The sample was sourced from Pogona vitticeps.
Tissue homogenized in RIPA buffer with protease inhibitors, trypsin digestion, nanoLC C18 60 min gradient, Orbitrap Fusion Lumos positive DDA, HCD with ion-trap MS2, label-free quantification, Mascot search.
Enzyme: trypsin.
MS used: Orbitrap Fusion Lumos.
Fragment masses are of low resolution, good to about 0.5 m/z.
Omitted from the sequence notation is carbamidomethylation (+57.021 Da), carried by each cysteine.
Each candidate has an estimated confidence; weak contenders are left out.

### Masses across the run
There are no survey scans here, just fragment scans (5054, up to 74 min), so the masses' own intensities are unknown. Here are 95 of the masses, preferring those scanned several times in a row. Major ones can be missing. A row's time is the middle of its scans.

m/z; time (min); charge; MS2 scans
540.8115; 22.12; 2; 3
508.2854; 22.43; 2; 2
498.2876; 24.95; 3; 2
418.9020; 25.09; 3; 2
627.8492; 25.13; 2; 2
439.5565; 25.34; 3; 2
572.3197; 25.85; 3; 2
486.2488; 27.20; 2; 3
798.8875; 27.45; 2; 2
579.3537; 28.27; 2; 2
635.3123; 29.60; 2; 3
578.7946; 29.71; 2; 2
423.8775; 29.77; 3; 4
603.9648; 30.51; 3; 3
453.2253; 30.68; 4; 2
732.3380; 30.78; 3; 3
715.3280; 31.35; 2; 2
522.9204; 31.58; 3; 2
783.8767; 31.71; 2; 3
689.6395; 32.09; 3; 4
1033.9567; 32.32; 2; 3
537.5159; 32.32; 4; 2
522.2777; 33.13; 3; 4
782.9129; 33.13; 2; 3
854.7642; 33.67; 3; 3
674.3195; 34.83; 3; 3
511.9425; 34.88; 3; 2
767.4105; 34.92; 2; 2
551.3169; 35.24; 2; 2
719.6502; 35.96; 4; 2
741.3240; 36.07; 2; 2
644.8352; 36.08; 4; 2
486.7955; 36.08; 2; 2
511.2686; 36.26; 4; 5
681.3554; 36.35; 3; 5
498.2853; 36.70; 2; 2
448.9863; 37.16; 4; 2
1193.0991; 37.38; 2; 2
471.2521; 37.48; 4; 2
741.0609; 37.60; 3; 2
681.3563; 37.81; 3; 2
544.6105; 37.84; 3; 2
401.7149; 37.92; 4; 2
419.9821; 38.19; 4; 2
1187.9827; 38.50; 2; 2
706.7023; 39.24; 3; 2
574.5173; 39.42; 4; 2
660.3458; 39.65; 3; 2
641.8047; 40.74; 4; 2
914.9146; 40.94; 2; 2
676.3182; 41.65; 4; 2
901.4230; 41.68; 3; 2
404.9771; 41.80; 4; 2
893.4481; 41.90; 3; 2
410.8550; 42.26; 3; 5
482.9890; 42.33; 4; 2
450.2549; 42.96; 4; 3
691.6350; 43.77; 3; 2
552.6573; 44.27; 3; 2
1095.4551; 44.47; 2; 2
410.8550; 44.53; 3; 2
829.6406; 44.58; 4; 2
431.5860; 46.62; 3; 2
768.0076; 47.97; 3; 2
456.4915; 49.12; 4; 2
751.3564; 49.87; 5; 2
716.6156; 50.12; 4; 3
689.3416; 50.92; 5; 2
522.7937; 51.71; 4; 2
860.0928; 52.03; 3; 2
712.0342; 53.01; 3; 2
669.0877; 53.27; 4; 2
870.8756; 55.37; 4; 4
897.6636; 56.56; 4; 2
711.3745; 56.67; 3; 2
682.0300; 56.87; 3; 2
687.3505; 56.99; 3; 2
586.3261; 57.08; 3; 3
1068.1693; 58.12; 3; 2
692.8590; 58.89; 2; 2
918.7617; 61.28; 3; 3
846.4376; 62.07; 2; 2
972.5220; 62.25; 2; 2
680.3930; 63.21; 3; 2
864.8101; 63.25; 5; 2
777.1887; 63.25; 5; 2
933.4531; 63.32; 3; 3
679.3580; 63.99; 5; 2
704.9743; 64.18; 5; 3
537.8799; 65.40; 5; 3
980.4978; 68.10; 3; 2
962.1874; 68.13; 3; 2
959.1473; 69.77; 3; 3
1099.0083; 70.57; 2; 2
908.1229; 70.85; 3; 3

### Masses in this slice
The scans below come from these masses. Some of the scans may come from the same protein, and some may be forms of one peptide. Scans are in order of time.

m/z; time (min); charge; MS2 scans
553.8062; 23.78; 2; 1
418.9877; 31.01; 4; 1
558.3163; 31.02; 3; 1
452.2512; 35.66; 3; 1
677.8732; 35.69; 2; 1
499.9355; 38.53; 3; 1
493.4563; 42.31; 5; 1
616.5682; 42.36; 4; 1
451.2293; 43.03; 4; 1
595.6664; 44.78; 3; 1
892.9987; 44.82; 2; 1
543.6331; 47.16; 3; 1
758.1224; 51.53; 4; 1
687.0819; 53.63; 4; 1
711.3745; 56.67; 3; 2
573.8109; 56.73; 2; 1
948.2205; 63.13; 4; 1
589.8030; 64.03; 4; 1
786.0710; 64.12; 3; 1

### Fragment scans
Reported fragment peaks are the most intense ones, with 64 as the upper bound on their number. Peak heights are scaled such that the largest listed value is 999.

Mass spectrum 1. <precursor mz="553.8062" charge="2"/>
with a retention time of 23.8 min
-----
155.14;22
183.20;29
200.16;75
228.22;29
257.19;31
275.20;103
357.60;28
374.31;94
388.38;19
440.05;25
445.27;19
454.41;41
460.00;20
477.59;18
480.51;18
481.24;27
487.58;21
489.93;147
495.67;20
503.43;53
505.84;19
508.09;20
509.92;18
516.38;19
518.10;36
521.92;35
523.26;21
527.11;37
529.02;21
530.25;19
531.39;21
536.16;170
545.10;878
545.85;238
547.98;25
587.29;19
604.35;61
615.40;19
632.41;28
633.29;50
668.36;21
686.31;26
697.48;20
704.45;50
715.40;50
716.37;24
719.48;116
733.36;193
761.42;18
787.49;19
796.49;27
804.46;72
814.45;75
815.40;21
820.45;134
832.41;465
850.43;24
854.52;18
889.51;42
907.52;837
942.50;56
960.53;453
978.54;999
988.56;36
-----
Possible identities:
1. KASTSEEVKK 0.99
Marked peaks:
mz,ion
183.20,b2-NH3
200.16,b2
257.19,y2-H2O
275.20,y2
374.31,y3
454.41,y8^2+
489.93,y9^2+
503.43,y4
545.10,prec-H2O^2+
587.29,b6-NH3
604.35,b6
632.41,y5
715.40,b7-H2O
719.48,y6
733.36,b7
804.46,a8
814.45,b8-H2O
820.45,y7
832.41,b8
889.51,y8-H2O
907.52,y8
942.50,b9-H2O
960.53,b9
978.54,y9

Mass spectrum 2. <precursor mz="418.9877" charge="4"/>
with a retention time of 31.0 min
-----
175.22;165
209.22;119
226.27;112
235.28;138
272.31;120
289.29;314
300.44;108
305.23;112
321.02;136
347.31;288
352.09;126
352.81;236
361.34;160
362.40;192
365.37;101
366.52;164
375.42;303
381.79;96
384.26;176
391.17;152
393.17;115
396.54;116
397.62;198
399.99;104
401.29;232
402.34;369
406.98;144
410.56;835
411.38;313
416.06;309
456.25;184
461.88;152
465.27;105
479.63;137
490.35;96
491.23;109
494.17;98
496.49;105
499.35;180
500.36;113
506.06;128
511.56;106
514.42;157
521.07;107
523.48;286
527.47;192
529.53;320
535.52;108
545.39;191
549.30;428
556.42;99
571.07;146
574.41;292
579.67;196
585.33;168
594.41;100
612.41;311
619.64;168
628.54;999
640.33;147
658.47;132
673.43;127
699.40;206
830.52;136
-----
Possible identities:
1. SSDKPLSKTALKNQR 0.99
Marked peaks:
mz,ion
175.22,y1 or b2
416.06,y7^2+
523.48,y9^2+
529.53,y14^3+
545.39,y4
628.54,y11^2+
658.47,y5
830.52,y7

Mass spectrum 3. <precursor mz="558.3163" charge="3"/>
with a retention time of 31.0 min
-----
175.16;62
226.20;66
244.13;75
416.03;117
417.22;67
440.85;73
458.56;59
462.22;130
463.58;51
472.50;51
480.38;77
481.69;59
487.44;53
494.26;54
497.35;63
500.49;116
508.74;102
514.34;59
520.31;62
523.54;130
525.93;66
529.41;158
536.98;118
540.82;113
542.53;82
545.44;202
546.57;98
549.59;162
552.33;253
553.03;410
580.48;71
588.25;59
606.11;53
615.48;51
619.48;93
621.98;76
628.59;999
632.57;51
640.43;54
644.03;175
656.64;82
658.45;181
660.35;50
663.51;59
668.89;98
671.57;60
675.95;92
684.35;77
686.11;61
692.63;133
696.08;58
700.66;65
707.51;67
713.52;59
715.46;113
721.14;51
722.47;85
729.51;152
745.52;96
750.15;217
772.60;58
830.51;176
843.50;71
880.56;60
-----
Same neutral mass as scan 2, in a different charge state and at about the same time. Shared peaks include that scan's y4, y5, y7, y7^2+, y9^2+, y11^2+ and y14^3+.
Possible identities:
1. SSDKPLSKTALKNQR 0.99
Marked peaks:
mz,ion
416.03,y7^2+
462.22,y12^3+
497.35,b5-H2O
500.49,y13^3+ or b14^3+
508.74,b10^2+
523.54,y9^2+
529.41,y14^3+
545.44,y4
546.57,y4 isotope
619.48,y11-H2O^2+
628.59,y11^2+
640.43,y5-H2O
658.45,y5
686.11,b13^2+
692.63,y12^2+
715.46,b7
729.51,y6
750.15,y13^2+ or b14^2+
830.51,y7
843.50,b8

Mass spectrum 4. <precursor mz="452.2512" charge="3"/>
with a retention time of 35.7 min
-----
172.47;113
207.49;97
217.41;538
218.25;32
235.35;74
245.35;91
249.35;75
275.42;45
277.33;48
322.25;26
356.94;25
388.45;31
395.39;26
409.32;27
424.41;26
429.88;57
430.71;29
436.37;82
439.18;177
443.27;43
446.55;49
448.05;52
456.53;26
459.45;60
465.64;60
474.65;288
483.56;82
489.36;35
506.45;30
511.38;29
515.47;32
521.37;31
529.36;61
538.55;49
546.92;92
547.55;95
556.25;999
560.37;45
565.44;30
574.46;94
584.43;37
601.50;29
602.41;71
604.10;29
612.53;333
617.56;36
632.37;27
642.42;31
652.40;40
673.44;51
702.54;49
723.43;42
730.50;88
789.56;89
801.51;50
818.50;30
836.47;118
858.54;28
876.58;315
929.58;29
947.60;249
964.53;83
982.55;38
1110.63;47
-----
Possible identities:
1. MIYASSKDALKK 0.50
2. MIYASSKDAIKK 0.50
I/L variants: identical fragment masses.
Marked peaks (best match):
mz,ion
217.41,a2
245.35,b2
275.42,y2
388.45,y3
395.39,y7^2+
439.18,y8^2+
459.45,y4
474.65,y9^2+
546.92,y10-H2O^2+
556.25,y10^2+
574.46,y5
612.53,y11^2+
702.54,y6
789.56,y7
858.54,y8-H2O
876.58,y8
929.58,y9-H2O
947.60,y9
1110.63,y10

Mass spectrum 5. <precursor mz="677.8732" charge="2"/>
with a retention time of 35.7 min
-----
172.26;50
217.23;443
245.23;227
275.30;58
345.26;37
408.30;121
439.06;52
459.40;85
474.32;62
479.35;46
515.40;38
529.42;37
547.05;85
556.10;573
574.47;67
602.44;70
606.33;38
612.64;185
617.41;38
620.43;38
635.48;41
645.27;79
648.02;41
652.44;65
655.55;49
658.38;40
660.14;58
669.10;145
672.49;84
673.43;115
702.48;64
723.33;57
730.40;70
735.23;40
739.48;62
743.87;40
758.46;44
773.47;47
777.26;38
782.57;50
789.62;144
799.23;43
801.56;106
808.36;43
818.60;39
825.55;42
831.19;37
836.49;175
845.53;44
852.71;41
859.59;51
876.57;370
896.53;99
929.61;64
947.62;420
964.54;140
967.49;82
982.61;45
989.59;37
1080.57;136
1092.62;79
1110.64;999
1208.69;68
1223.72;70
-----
Possible identities:
1. MIYASSKDALKK 0.50
2. MIYASSKDAIKK 0.50
I/L variants: identical fragment masses.
Marked peaks (best match):
mz,ion
217.23,a2
245.23,b2
275.30,y2
408.30,b3
459.40,y4
474.32,y9^2+
479.35,b4
547.05,y10-H2O^2+
556.10,y10^2+
574.47,y5
612.64,y11^2+
635.48,b6-H2O
669.10,prec-H2O^2+
702.48,y6
789.62,y7
859.59,y8-NH3
876.57,y8
896.53,b8
929.61,y9-H2O
947.62,y9
967.49,b9
1080.57,b10
1092.62,y10-H2O
1110.64,y10
1208.69,b11
1223.72,y11

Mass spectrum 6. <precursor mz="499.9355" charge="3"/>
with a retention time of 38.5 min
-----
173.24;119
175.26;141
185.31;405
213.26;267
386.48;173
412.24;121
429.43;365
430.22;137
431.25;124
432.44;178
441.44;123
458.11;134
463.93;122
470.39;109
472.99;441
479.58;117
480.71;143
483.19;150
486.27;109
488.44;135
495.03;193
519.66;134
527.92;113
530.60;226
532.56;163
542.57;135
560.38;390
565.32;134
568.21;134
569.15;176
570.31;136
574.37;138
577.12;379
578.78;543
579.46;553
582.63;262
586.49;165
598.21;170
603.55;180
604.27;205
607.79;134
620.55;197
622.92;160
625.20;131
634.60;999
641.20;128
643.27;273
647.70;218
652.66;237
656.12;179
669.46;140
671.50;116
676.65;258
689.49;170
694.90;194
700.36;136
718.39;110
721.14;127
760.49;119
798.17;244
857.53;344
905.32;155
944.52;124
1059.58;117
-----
Possible identities:
1. LVEPDSPAEKSGLR 0.99
Marked peaks:
mz,ion
175.26,y1
185.31,a2
213.26,b2
386.48,y11^3+
429.43,y8^2+
432.44,y4
472.99,y9^2+
530.60,y10^2+
560.38,y5
577.12,b11^2+
578.78,y11^2+
634.60,y12-H2O^2+
641.20,b6
643.27,y12^2+
689.49,y6
760.49,y7
857.53,y8
944.52,y9
1059.58,y10

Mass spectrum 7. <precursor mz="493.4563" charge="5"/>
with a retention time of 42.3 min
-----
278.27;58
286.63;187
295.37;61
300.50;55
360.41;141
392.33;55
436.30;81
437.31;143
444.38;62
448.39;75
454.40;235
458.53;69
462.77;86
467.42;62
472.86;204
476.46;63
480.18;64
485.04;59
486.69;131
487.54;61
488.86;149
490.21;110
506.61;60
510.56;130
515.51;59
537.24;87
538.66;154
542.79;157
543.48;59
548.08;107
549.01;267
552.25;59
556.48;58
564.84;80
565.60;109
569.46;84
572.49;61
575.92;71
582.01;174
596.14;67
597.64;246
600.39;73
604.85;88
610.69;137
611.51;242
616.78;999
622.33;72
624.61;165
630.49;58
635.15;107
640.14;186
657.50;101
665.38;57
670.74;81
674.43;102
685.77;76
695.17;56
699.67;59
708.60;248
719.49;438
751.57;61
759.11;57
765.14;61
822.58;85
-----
Possible identities:
1. KGPNGYGFNLHSDKTKPGQYVR 0.99
Marked peaks:
mz,ion
360.41,y6^2+
436.30,b5-H2O
437.31,y3
454.40,b5
490.21,prec-H2O^5+
600.39,b6-NH3
616.78,y16^3+
622.33,y5
640.14,y11^2+
674.43,b7
708.60,y12^2+
719.49,y6
765.14,y13^2+

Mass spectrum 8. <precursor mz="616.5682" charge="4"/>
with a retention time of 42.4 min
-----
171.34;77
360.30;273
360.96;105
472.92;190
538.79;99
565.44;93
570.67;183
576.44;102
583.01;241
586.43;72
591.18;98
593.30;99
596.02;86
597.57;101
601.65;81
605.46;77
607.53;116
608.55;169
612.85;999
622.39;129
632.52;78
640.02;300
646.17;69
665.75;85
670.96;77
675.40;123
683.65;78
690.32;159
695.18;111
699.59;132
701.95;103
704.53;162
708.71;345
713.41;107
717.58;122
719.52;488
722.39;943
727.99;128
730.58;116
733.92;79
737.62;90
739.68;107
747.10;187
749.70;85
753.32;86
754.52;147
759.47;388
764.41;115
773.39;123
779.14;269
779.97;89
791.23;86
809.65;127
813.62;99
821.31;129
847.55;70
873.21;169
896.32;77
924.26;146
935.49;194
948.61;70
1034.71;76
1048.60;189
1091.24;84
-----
The same neutral mass as scan 7, in a different charge state and at about the same time. Recurring here: that scan's y5, y6, y6^2+, y11^2+ and y12^2+.
Possible identities:
1. KGPNGYGFNLHSDKTKPGQYVR 0.99
Marked peaks:
mz,ion
360.30,y6^2+
472.92,y12^3+
565.44,y4
593.30,b11^2+
605.46,y5-NH3
622.39,y5
640.02,y11^2+
699.59,y12-H2O^2+
708.71,y12^2+
719.52,y6
847.55,y7
873.21,b16^2+
924.26,y16^2+
935.49,b9
948.61,y8
1048.60,b10
1091.24,y19^2+

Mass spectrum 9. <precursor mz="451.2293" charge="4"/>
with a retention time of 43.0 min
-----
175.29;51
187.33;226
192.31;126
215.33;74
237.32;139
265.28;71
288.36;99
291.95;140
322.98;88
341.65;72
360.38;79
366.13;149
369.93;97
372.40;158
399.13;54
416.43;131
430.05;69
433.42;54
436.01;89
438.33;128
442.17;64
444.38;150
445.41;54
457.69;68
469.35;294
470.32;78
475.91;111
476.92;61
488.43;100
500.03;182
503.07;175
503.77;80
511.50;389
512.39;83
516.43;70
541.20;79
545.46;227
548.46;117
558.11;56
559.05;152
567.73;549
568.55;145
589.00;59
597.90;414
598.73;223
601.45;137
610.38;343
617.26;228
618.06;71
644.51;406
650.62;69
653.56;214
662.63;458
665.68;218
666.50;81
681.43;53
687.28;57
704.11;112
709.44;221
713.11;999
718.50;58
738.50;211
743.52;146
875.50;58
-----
Possible identities:
1. YTLTEGDFHHLKNAR 0.99
Marked peaks:
mz,ion
175.29,y1
265.28,b2
369.93,y6^2+
438.33,y7^2+
488.43,y4
511.50,y8^2+
597.90,y10^2+
601.45,y5 or b10^2+
662.63,y11^2+
713.11,y12^2+
738.50,y6
875.50,y7

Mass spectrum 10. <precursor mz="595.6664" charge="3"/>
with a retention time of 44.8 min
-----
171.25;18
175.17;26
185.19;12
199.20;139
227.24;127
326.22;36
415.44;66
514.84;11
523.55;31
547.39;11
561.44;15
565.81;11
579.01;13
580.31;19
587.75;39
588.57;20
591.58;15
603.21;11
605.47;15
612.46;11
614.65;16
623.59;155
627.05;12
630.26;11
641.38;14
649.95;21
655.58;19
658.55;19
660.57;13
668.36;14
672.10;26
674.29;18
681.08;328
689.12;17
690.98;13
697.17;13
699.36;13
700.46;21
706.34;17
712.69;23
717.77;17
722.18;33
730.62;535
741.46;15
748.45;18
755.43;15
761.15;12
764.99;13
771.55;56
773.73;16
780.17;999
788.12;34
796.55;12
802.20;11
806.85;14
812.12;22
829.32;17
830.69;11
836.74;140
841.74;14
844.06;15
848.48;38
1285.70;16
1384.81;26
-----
Possible identities:
1. LLVVDAETDERLQKR 0.99
Marked peaks:
mz,ion
175.17,y1
199.20,a2
227.24,b2
326.22,b3
415.44,y6^2+
523.55,y8^2+
587.75,y9^2+
623.59,y10^2+
672.10,y11-H2O^2+
681.08,y11^2+
700.46,y5
730.62,y12^2+
780.17,y13^2+
836.74,y14^2+

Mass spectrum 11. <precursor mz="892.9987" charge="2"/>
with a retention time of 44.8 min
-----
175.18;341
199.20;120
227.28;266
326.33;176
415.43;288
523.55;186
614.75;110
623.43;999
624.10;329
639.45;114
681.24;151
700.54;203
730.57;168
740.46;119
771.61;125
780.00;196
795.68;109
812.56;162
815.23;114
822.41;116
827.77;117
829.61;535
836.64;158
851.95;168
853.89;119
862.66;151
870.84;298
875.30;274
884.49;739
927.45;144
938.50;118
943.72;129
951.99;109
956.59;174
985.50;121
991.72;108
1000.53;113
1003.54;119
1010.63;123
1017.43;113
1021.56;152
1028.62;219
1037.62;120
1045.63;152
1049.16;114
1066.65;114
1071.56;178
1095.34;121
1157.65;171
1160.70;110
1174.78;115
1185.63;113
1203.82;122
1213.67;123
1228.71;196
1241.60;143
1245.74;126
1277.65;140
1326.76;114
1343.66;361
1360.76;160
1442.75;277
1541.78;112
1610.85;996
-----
Same neutral mass as scan 10, in a different charge state and at about the same time. The peaks in common include that scan's b3, y1, y5, y8^2+, y10^2+, y12^2+, y13^2+ and y14^2+.
Possible identities:
1. LLVVDAETDERLQKR 0.99
Marked peaks:
mz,ion
175.18,y1
199.20,a2
227.28,b2
326.33,b3
523.55,y8^2+
623.43,y10^2+
700.54,y5
730.57,y12^2+
740.46,b7
780.00,y13^2+
812.56,y6-NH3
829.61,y6
836.64,y14^2+
884.49,prec-H2O^2+
938.50,b9-H2O
956.59,b9
1028.62,y8-NH3
1045.63,y8
1157.65,y9-NH3
1174.78,y9
1213.67,a11
1228.71,y10-NH3
1241.60,b11
1245.74,y10
1326.76,a12
1360.76,y11
1442.75,y12-NH3
1610.85,b14

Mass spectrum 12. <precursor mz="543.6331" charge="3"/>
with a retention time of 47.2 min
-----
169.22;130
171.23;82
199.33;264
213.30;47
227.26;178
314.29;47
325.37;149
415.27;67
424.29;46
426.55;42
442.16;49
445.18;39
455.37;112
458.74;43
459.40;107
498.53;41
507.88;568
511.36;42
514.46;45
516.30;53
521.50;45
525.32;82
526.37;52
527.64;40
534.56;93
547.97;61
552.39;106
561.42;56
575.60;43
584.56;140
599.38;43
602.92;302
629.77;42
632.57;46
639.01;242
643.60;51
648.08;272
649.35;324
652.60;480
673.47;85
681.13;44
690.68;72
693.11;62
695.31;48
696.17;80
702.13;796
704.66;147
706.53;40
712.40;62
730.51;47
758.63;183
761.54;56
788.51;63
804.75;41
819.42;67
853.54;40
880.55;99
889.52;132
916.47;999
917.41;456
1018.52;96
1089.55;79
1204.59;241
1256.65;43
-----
Against scan 10, this peptide measures about 156.10 Da lighter. Shared peaks include scan 10's b2. Shifted by that mass, divided by the ion's charge: scan 10's y8^2+ to 445.18 (y7^2+ here), y11^2+ to 602.92 (y10^2+ here), y12^2+ to 652.60 (y11^2+ here), y13^2+ to 702.13 (y12^2+ here), y14^2+ to 758.63 (y13^2+ here).
Possible identities:
1. LLVVDAETDERLQK 0.99
Marked peaks:
mz,ion
199.33,a2
227.26,b2
445.18,y7^2+
534.56,b10-H2O^2+
602.92,y10^2+
652.60,y11^2+
673.47,y5
702.13,y12^2+
758.63,y13^2+
788.51,y6
889.52,y7
1018.52,y8
1089.55,y9
1204.59,y10

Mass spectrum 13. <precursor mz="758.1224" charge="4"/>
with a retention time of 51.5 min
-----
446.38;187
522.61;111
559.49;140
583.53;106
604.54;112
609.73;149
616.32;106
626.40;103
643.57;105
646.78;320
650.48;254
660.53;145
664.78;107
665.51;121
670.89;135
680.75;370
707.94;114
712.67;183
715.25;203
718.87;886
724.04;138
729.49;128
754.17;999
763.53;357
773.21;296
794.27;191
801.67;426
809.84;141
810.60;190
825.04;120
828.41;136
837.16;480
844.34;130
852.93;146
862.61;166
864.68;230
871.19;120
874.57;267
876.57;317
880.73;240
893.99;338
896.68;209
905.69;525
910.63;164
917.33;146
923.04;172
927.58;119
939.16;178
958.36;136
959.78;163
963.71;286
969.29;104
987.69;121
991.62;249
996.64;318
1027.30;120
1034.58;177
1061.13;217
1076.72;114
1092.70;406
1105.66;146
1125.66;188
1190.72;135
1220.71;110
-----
Possible identities:
1. QRAASESLDQEDRDAHQTDIIQYIAR 0.99
Marked peaks:
mz,ion
626.40,b6-NH3
646.78,b17^3+
650.48,y5
680.75,b18^3+
718.87,b19^3+
763.53,y6
801.67,b14^2+
837.16,b15^2+
876.57,y7
905.69,b16^2+
991.62,y8
1092.70,y9
1190.72,b21^2+
1220.71,y10

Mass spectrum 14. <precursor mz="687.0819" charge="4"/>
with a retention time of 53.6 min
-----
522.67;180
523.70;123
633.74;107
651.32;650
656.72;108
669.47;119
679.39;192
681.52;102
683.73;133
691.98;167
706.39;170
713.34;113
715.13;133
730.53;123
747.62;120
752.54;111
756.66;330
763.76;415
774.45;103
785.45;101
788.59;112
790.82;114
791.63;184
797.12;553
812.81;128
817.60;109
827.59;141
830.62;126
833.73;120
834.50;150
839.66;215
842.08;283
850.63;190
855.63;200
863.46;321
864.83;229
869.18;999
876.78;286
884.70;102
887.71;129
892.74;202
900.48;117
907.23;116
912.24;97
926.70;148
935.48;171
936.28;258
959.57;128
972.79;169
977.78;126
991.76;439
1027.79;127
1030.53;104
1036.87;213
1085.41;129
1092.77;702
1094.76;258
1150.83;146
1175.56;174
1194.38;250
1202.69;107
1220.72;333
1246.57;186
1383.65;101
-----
Against scan 13, the neutral mass is about 284.16 Da lighter. Shared peaks include scan 13's y7, y8, y9 and y10.
Possible identities:
1. AASESLDQEDRDAHQTDIIQYIAR 0.99
Marked peaks:
mz,ion
522.67,y4
715.13,y12^2+
763.76,y6 or b14^2+
827.59,b15^2+
850.63,y14^2+
876.78,y7
972.79,y16^2+
991.76,y8
1036.87,y17^2+
1092.77,y9
1150.83,y19^2+
1194.38,y20^2+ or b21^2+
1202.69,b11
1220.72,y10

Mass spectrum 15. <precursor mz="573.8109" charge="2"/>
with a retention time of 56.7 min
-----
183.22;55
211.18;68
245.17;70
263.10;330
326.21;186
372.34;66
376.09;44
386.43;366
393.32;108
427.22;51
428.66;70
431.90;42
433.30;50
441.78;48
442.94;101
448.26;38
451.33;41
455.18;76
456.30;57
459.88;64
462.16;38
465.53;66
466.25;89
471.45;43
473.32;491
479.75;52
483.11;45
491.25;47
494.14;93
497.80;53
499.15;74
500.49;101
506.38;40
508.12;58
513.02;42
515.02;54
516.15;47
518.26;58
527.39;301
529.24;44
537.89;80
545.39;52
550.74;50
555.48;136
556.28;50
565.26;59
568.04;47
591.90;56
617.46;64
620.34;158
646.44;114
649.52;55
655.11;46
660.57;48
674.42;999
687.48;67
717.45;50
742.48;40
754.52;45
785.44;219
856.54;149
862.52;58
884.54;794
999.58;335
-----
Possible identities:
1. GTRLVFPLDE 0.99
Marked peaks:
mz,ion
245.17,y2-H2O
263.10,y2
386.43,b7^2+
442.94,b8^2+
455.18,y4-H2O
473.32,y4
500.49,b9^2+
527.39,b5
620.34,y5
646.44,a6
674.42,b6
754.52,b7-NH3
856.54,a8
884.54,b8
999.58,b9

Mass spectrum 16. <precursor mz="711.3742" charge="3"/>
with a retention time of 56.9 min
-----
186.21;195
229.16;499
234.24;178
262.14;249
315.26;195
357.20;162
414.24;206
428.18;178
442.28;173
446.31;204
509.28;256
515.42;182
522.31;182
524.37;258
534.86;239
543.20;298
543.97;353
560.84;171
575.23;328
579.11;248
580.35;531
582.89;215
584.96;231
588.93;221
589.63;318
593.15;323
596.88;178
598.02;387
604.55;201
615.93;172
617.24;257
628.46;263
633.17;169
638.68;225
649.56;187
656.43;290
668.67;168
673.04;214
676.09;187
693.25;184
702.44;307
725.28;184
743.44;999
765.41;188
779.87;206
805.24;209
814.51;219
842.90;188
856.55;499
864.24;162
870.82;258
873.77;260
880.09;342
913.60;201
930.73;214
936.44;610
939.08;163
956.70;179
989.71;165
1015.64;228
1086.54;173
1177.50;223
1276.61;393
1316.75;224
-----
Possible identities:
1. CTLAEKLGGSCVISLEGKPL 0.99
Marked peaks:
mz,ion
229.16,y2
262.14,b2
357.20,y3 or b3-H2O
414.24,y4
428.18,b4-H2O
446.31,b4
509.28,b10^2+
543.20,y5
575.23,b5
580.35,b11-H2O^2+
589.63,b11^2+
638.68,b12^2+
656.43,y6
743.44,y7
856.55,y8
936.44,y18^2+
1177.50,b11
1276.61,b12
1316.75,y13

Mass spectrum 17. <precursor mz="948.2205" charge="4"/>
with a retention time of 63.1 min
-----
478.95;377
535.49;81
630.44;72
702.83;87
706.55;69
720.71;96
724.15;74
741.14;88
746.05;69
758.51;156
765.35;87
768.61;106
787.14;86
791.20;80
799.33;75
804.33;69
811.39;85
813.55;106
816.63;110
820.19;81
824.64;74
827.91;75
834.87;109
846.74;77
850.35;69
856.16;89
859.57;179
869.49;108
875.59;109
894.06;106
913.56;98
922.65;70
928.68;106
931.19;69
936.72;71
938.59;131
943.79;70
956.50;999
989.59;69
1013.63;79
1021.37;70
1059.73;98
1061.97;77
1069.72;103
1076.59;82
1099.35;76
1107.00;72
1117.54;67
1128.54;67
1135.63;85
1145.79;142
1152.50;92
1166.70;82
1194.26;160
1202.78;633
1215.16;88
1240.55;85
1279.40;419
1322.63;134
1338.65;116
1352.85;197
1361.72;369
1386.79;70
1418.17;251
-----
Possible identities:
1. EYQLSDSTKYYLNDLDRIADPGYLPTQQDVLR 0.99
Marked peaks:
mz,ion
478.95,y8^2+
535.49,y9^2+
630.44,y5
758.51,y6
787.14,y14^2+
859.57,y7
938.59,y8-H2O
956.50,y8
1069.72,y9
1135.63,b29^3+
1202.78,b20^2+
1279.40,b22^2+ or y22-H2O^2+
1386.79,y12
1418.17,b24^2+

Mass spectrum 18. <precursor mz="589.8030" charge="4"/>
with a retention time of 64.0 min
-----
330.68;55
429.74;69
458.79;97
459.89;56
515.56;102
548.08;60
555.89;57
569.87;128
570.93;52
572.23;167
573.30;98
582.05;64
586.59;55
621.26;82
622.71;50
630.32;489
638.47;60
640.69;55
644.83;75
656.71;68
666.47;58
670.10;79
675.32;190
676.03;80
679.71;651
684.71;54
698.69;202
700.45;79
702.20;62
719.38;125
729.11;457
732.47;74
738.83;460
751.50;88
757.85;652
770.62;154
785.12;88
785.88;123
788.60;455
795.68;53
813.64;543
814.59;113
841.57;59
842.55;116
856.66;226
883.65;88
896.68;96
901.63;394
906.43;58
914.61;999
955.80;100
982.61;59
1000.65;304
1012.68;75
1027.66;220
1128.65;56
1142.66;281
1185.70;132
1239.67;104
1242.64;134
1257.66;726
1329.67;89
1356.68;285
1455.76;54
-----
Possible identities:
1. SGGDETKLLVVDDLTDEFFKK 0.99
Marked peaks:
mz,ion
572.23,y9^2+
670.10,y11-H2O^2+
675.32,b7
698.69,y5
719.38,y18^3+ or y12-H2O^2+
770.62,b8-H2O
785.12,y13^2+
788.60,b8
813.64,y6
814.59,y6 isotope
841.57,y14^2+
883.65,b9-H2O
896.68,y15-H2O^2+ or y7-H2O
901.63,b9
914.61,y7
982.61,b10-H2O
1000.65,b10
1027.66,y8
1142.66,y9
1239.67,y10-H2O
1257.66,y10
1329.67,b13
1356.68,y11
1455.76,y12

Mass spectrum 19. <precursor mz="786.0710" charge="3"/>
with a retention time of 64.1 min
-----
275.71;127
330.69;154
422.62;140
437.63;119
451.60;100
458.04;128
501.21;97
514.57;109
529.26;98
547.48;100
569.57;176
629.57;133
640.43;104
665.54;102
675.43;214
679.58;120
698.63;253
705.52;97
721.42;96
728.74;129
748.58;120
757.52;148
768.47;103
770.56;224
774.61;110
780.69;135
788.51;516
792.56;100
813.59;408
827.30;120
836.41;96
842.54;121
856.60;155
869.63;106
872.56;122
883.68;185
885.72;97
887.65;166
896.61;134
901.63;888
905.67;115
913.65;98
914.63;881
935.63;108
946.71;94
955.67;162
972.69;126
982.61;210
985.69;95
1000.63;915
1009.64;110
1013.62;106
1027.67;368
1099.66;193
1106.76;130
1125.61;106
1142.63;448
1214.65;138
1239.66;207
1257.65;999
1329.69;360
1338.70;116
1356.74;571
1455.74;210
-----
Same neutral mass as scan 18, at another charge and at about the same time. Shared peaks include that scan's y5, y6, y7, y8, y9, y10, y11 and y12.
Possible identities:
1. SGGDETKLLVVDDLTDEFFKK 0.99
Marked peaks:
mz,ion
422.62,y3
451.60,b9^2+
458.04,y7^2+
501.21,b10^2+
514.57,y8^2+
529.26,b6-H2O
547.48,b6
569.57,y4
629.57,y10^2+
665.54,b13^2+
675.43,b7
698.63,y5
728.74,y12^2+
757.52,y20^3+
770.56,b8-H2O
788.51,b8
813.59,y6
885.72,b17-H2O^2+
896.61,y7-H2O or y15-H2O^2+
901.63,b9
905.67,y15^2+
914.63,y7
982.61,b10-H2O
1000.63,b10
1009.64,y8-H2O
1027.67,y8
1099.66,b11
1106.76,y19^2+
1125.61,y9-NH3
1142.63,y9
1214.65,b12
1257.65,y10
1329.69,b13
1356.74,y11
1455.74,y12

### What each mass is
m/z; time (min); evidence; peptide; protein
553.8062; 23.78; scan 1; KASTSEEVKK; CFL1
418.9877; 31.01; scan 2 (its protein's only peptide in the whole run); SSDKPLSKTALKNQR; EIF2A (rests on one peptide)
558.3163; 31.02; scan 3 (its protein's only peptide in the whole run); SSDKPLSKTALKNQR; EIF2A (rests on one peptide)
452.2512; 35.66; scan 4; MIYASSKDALKK (I or L uncertain); CFL1
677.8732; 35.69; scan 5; MIYASSKDALKK (I or L uncertain); CFL1
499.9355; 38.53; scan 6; LVEPDSPAEKSGLR; NHERF1
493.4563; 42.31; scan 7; KGPNGYGFNLHSDKTKPGQYVR; NHERF1
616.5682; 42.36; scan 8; KGPNGYGFNLHSDKTKPGQYVR; NHERF1
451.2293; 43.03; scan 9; YTLTEGDFHHLKNAR; CBARP
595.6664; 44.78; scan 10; LLVVDAETDERLQKR; NHERF1
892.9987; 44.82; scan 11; LLVVDAETDERLQKR; NHERF1
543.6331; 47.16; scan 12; LLVVDAETDERLQK; NHERF1
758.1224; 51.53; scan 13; QRAASESLDQEDRDAHQTDIIQYIAR; CBARP
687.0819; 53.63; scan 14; AASESLDQEDRDAHQTDIIQYIAR; CBARP
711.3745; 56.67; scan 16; CTLAEKLGGSCVISLEGKPL; CFL1
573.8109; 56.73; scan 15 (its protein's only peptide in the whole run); GTRLVFPLDE; SLC9A7 (rests on one peptide)
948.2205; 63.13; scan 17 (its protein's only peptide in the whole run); EYQLSDSTKYYLNDLDRIADPGYLPTQQDVLR; Guanine nucleotide-binding protein subunit alpha (A0ABM5FSG1) (rests on one peptide)
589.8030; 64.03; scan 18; SGGDETKLLVVDDLTDEFFKK; NHERF1
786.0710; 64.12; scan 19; SGGDETKLLVVDDLTDEFFKK; NHERF1

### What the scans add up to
- Scans 1, 4, 5 and 16: 3 peptides of Cofilin-1 (CFL1, A0ABM5F4G7). These scans cover residues 22-31, 115-126 and 147-166 of its 166 residues.
- Scans 6, 7, 8, 10, 11, 12, 18 and 19: 5 peptides of Na(+)/H(+) exchange regulatory cofactor NHE-RF (NHERF1, A0A6J0UPH4). These scans cover residues 42-55, 89-103, 181-202 and 243-263 of its 376 residues.
- Scans 9, 13 and 14: 3 peptides of Voltage-dependent calcium channel beta subunit-associated regulatory protein (CBARP, A0ABM5EMC3). These scans cover residues 144-158 and 324-349 of its 747 residues.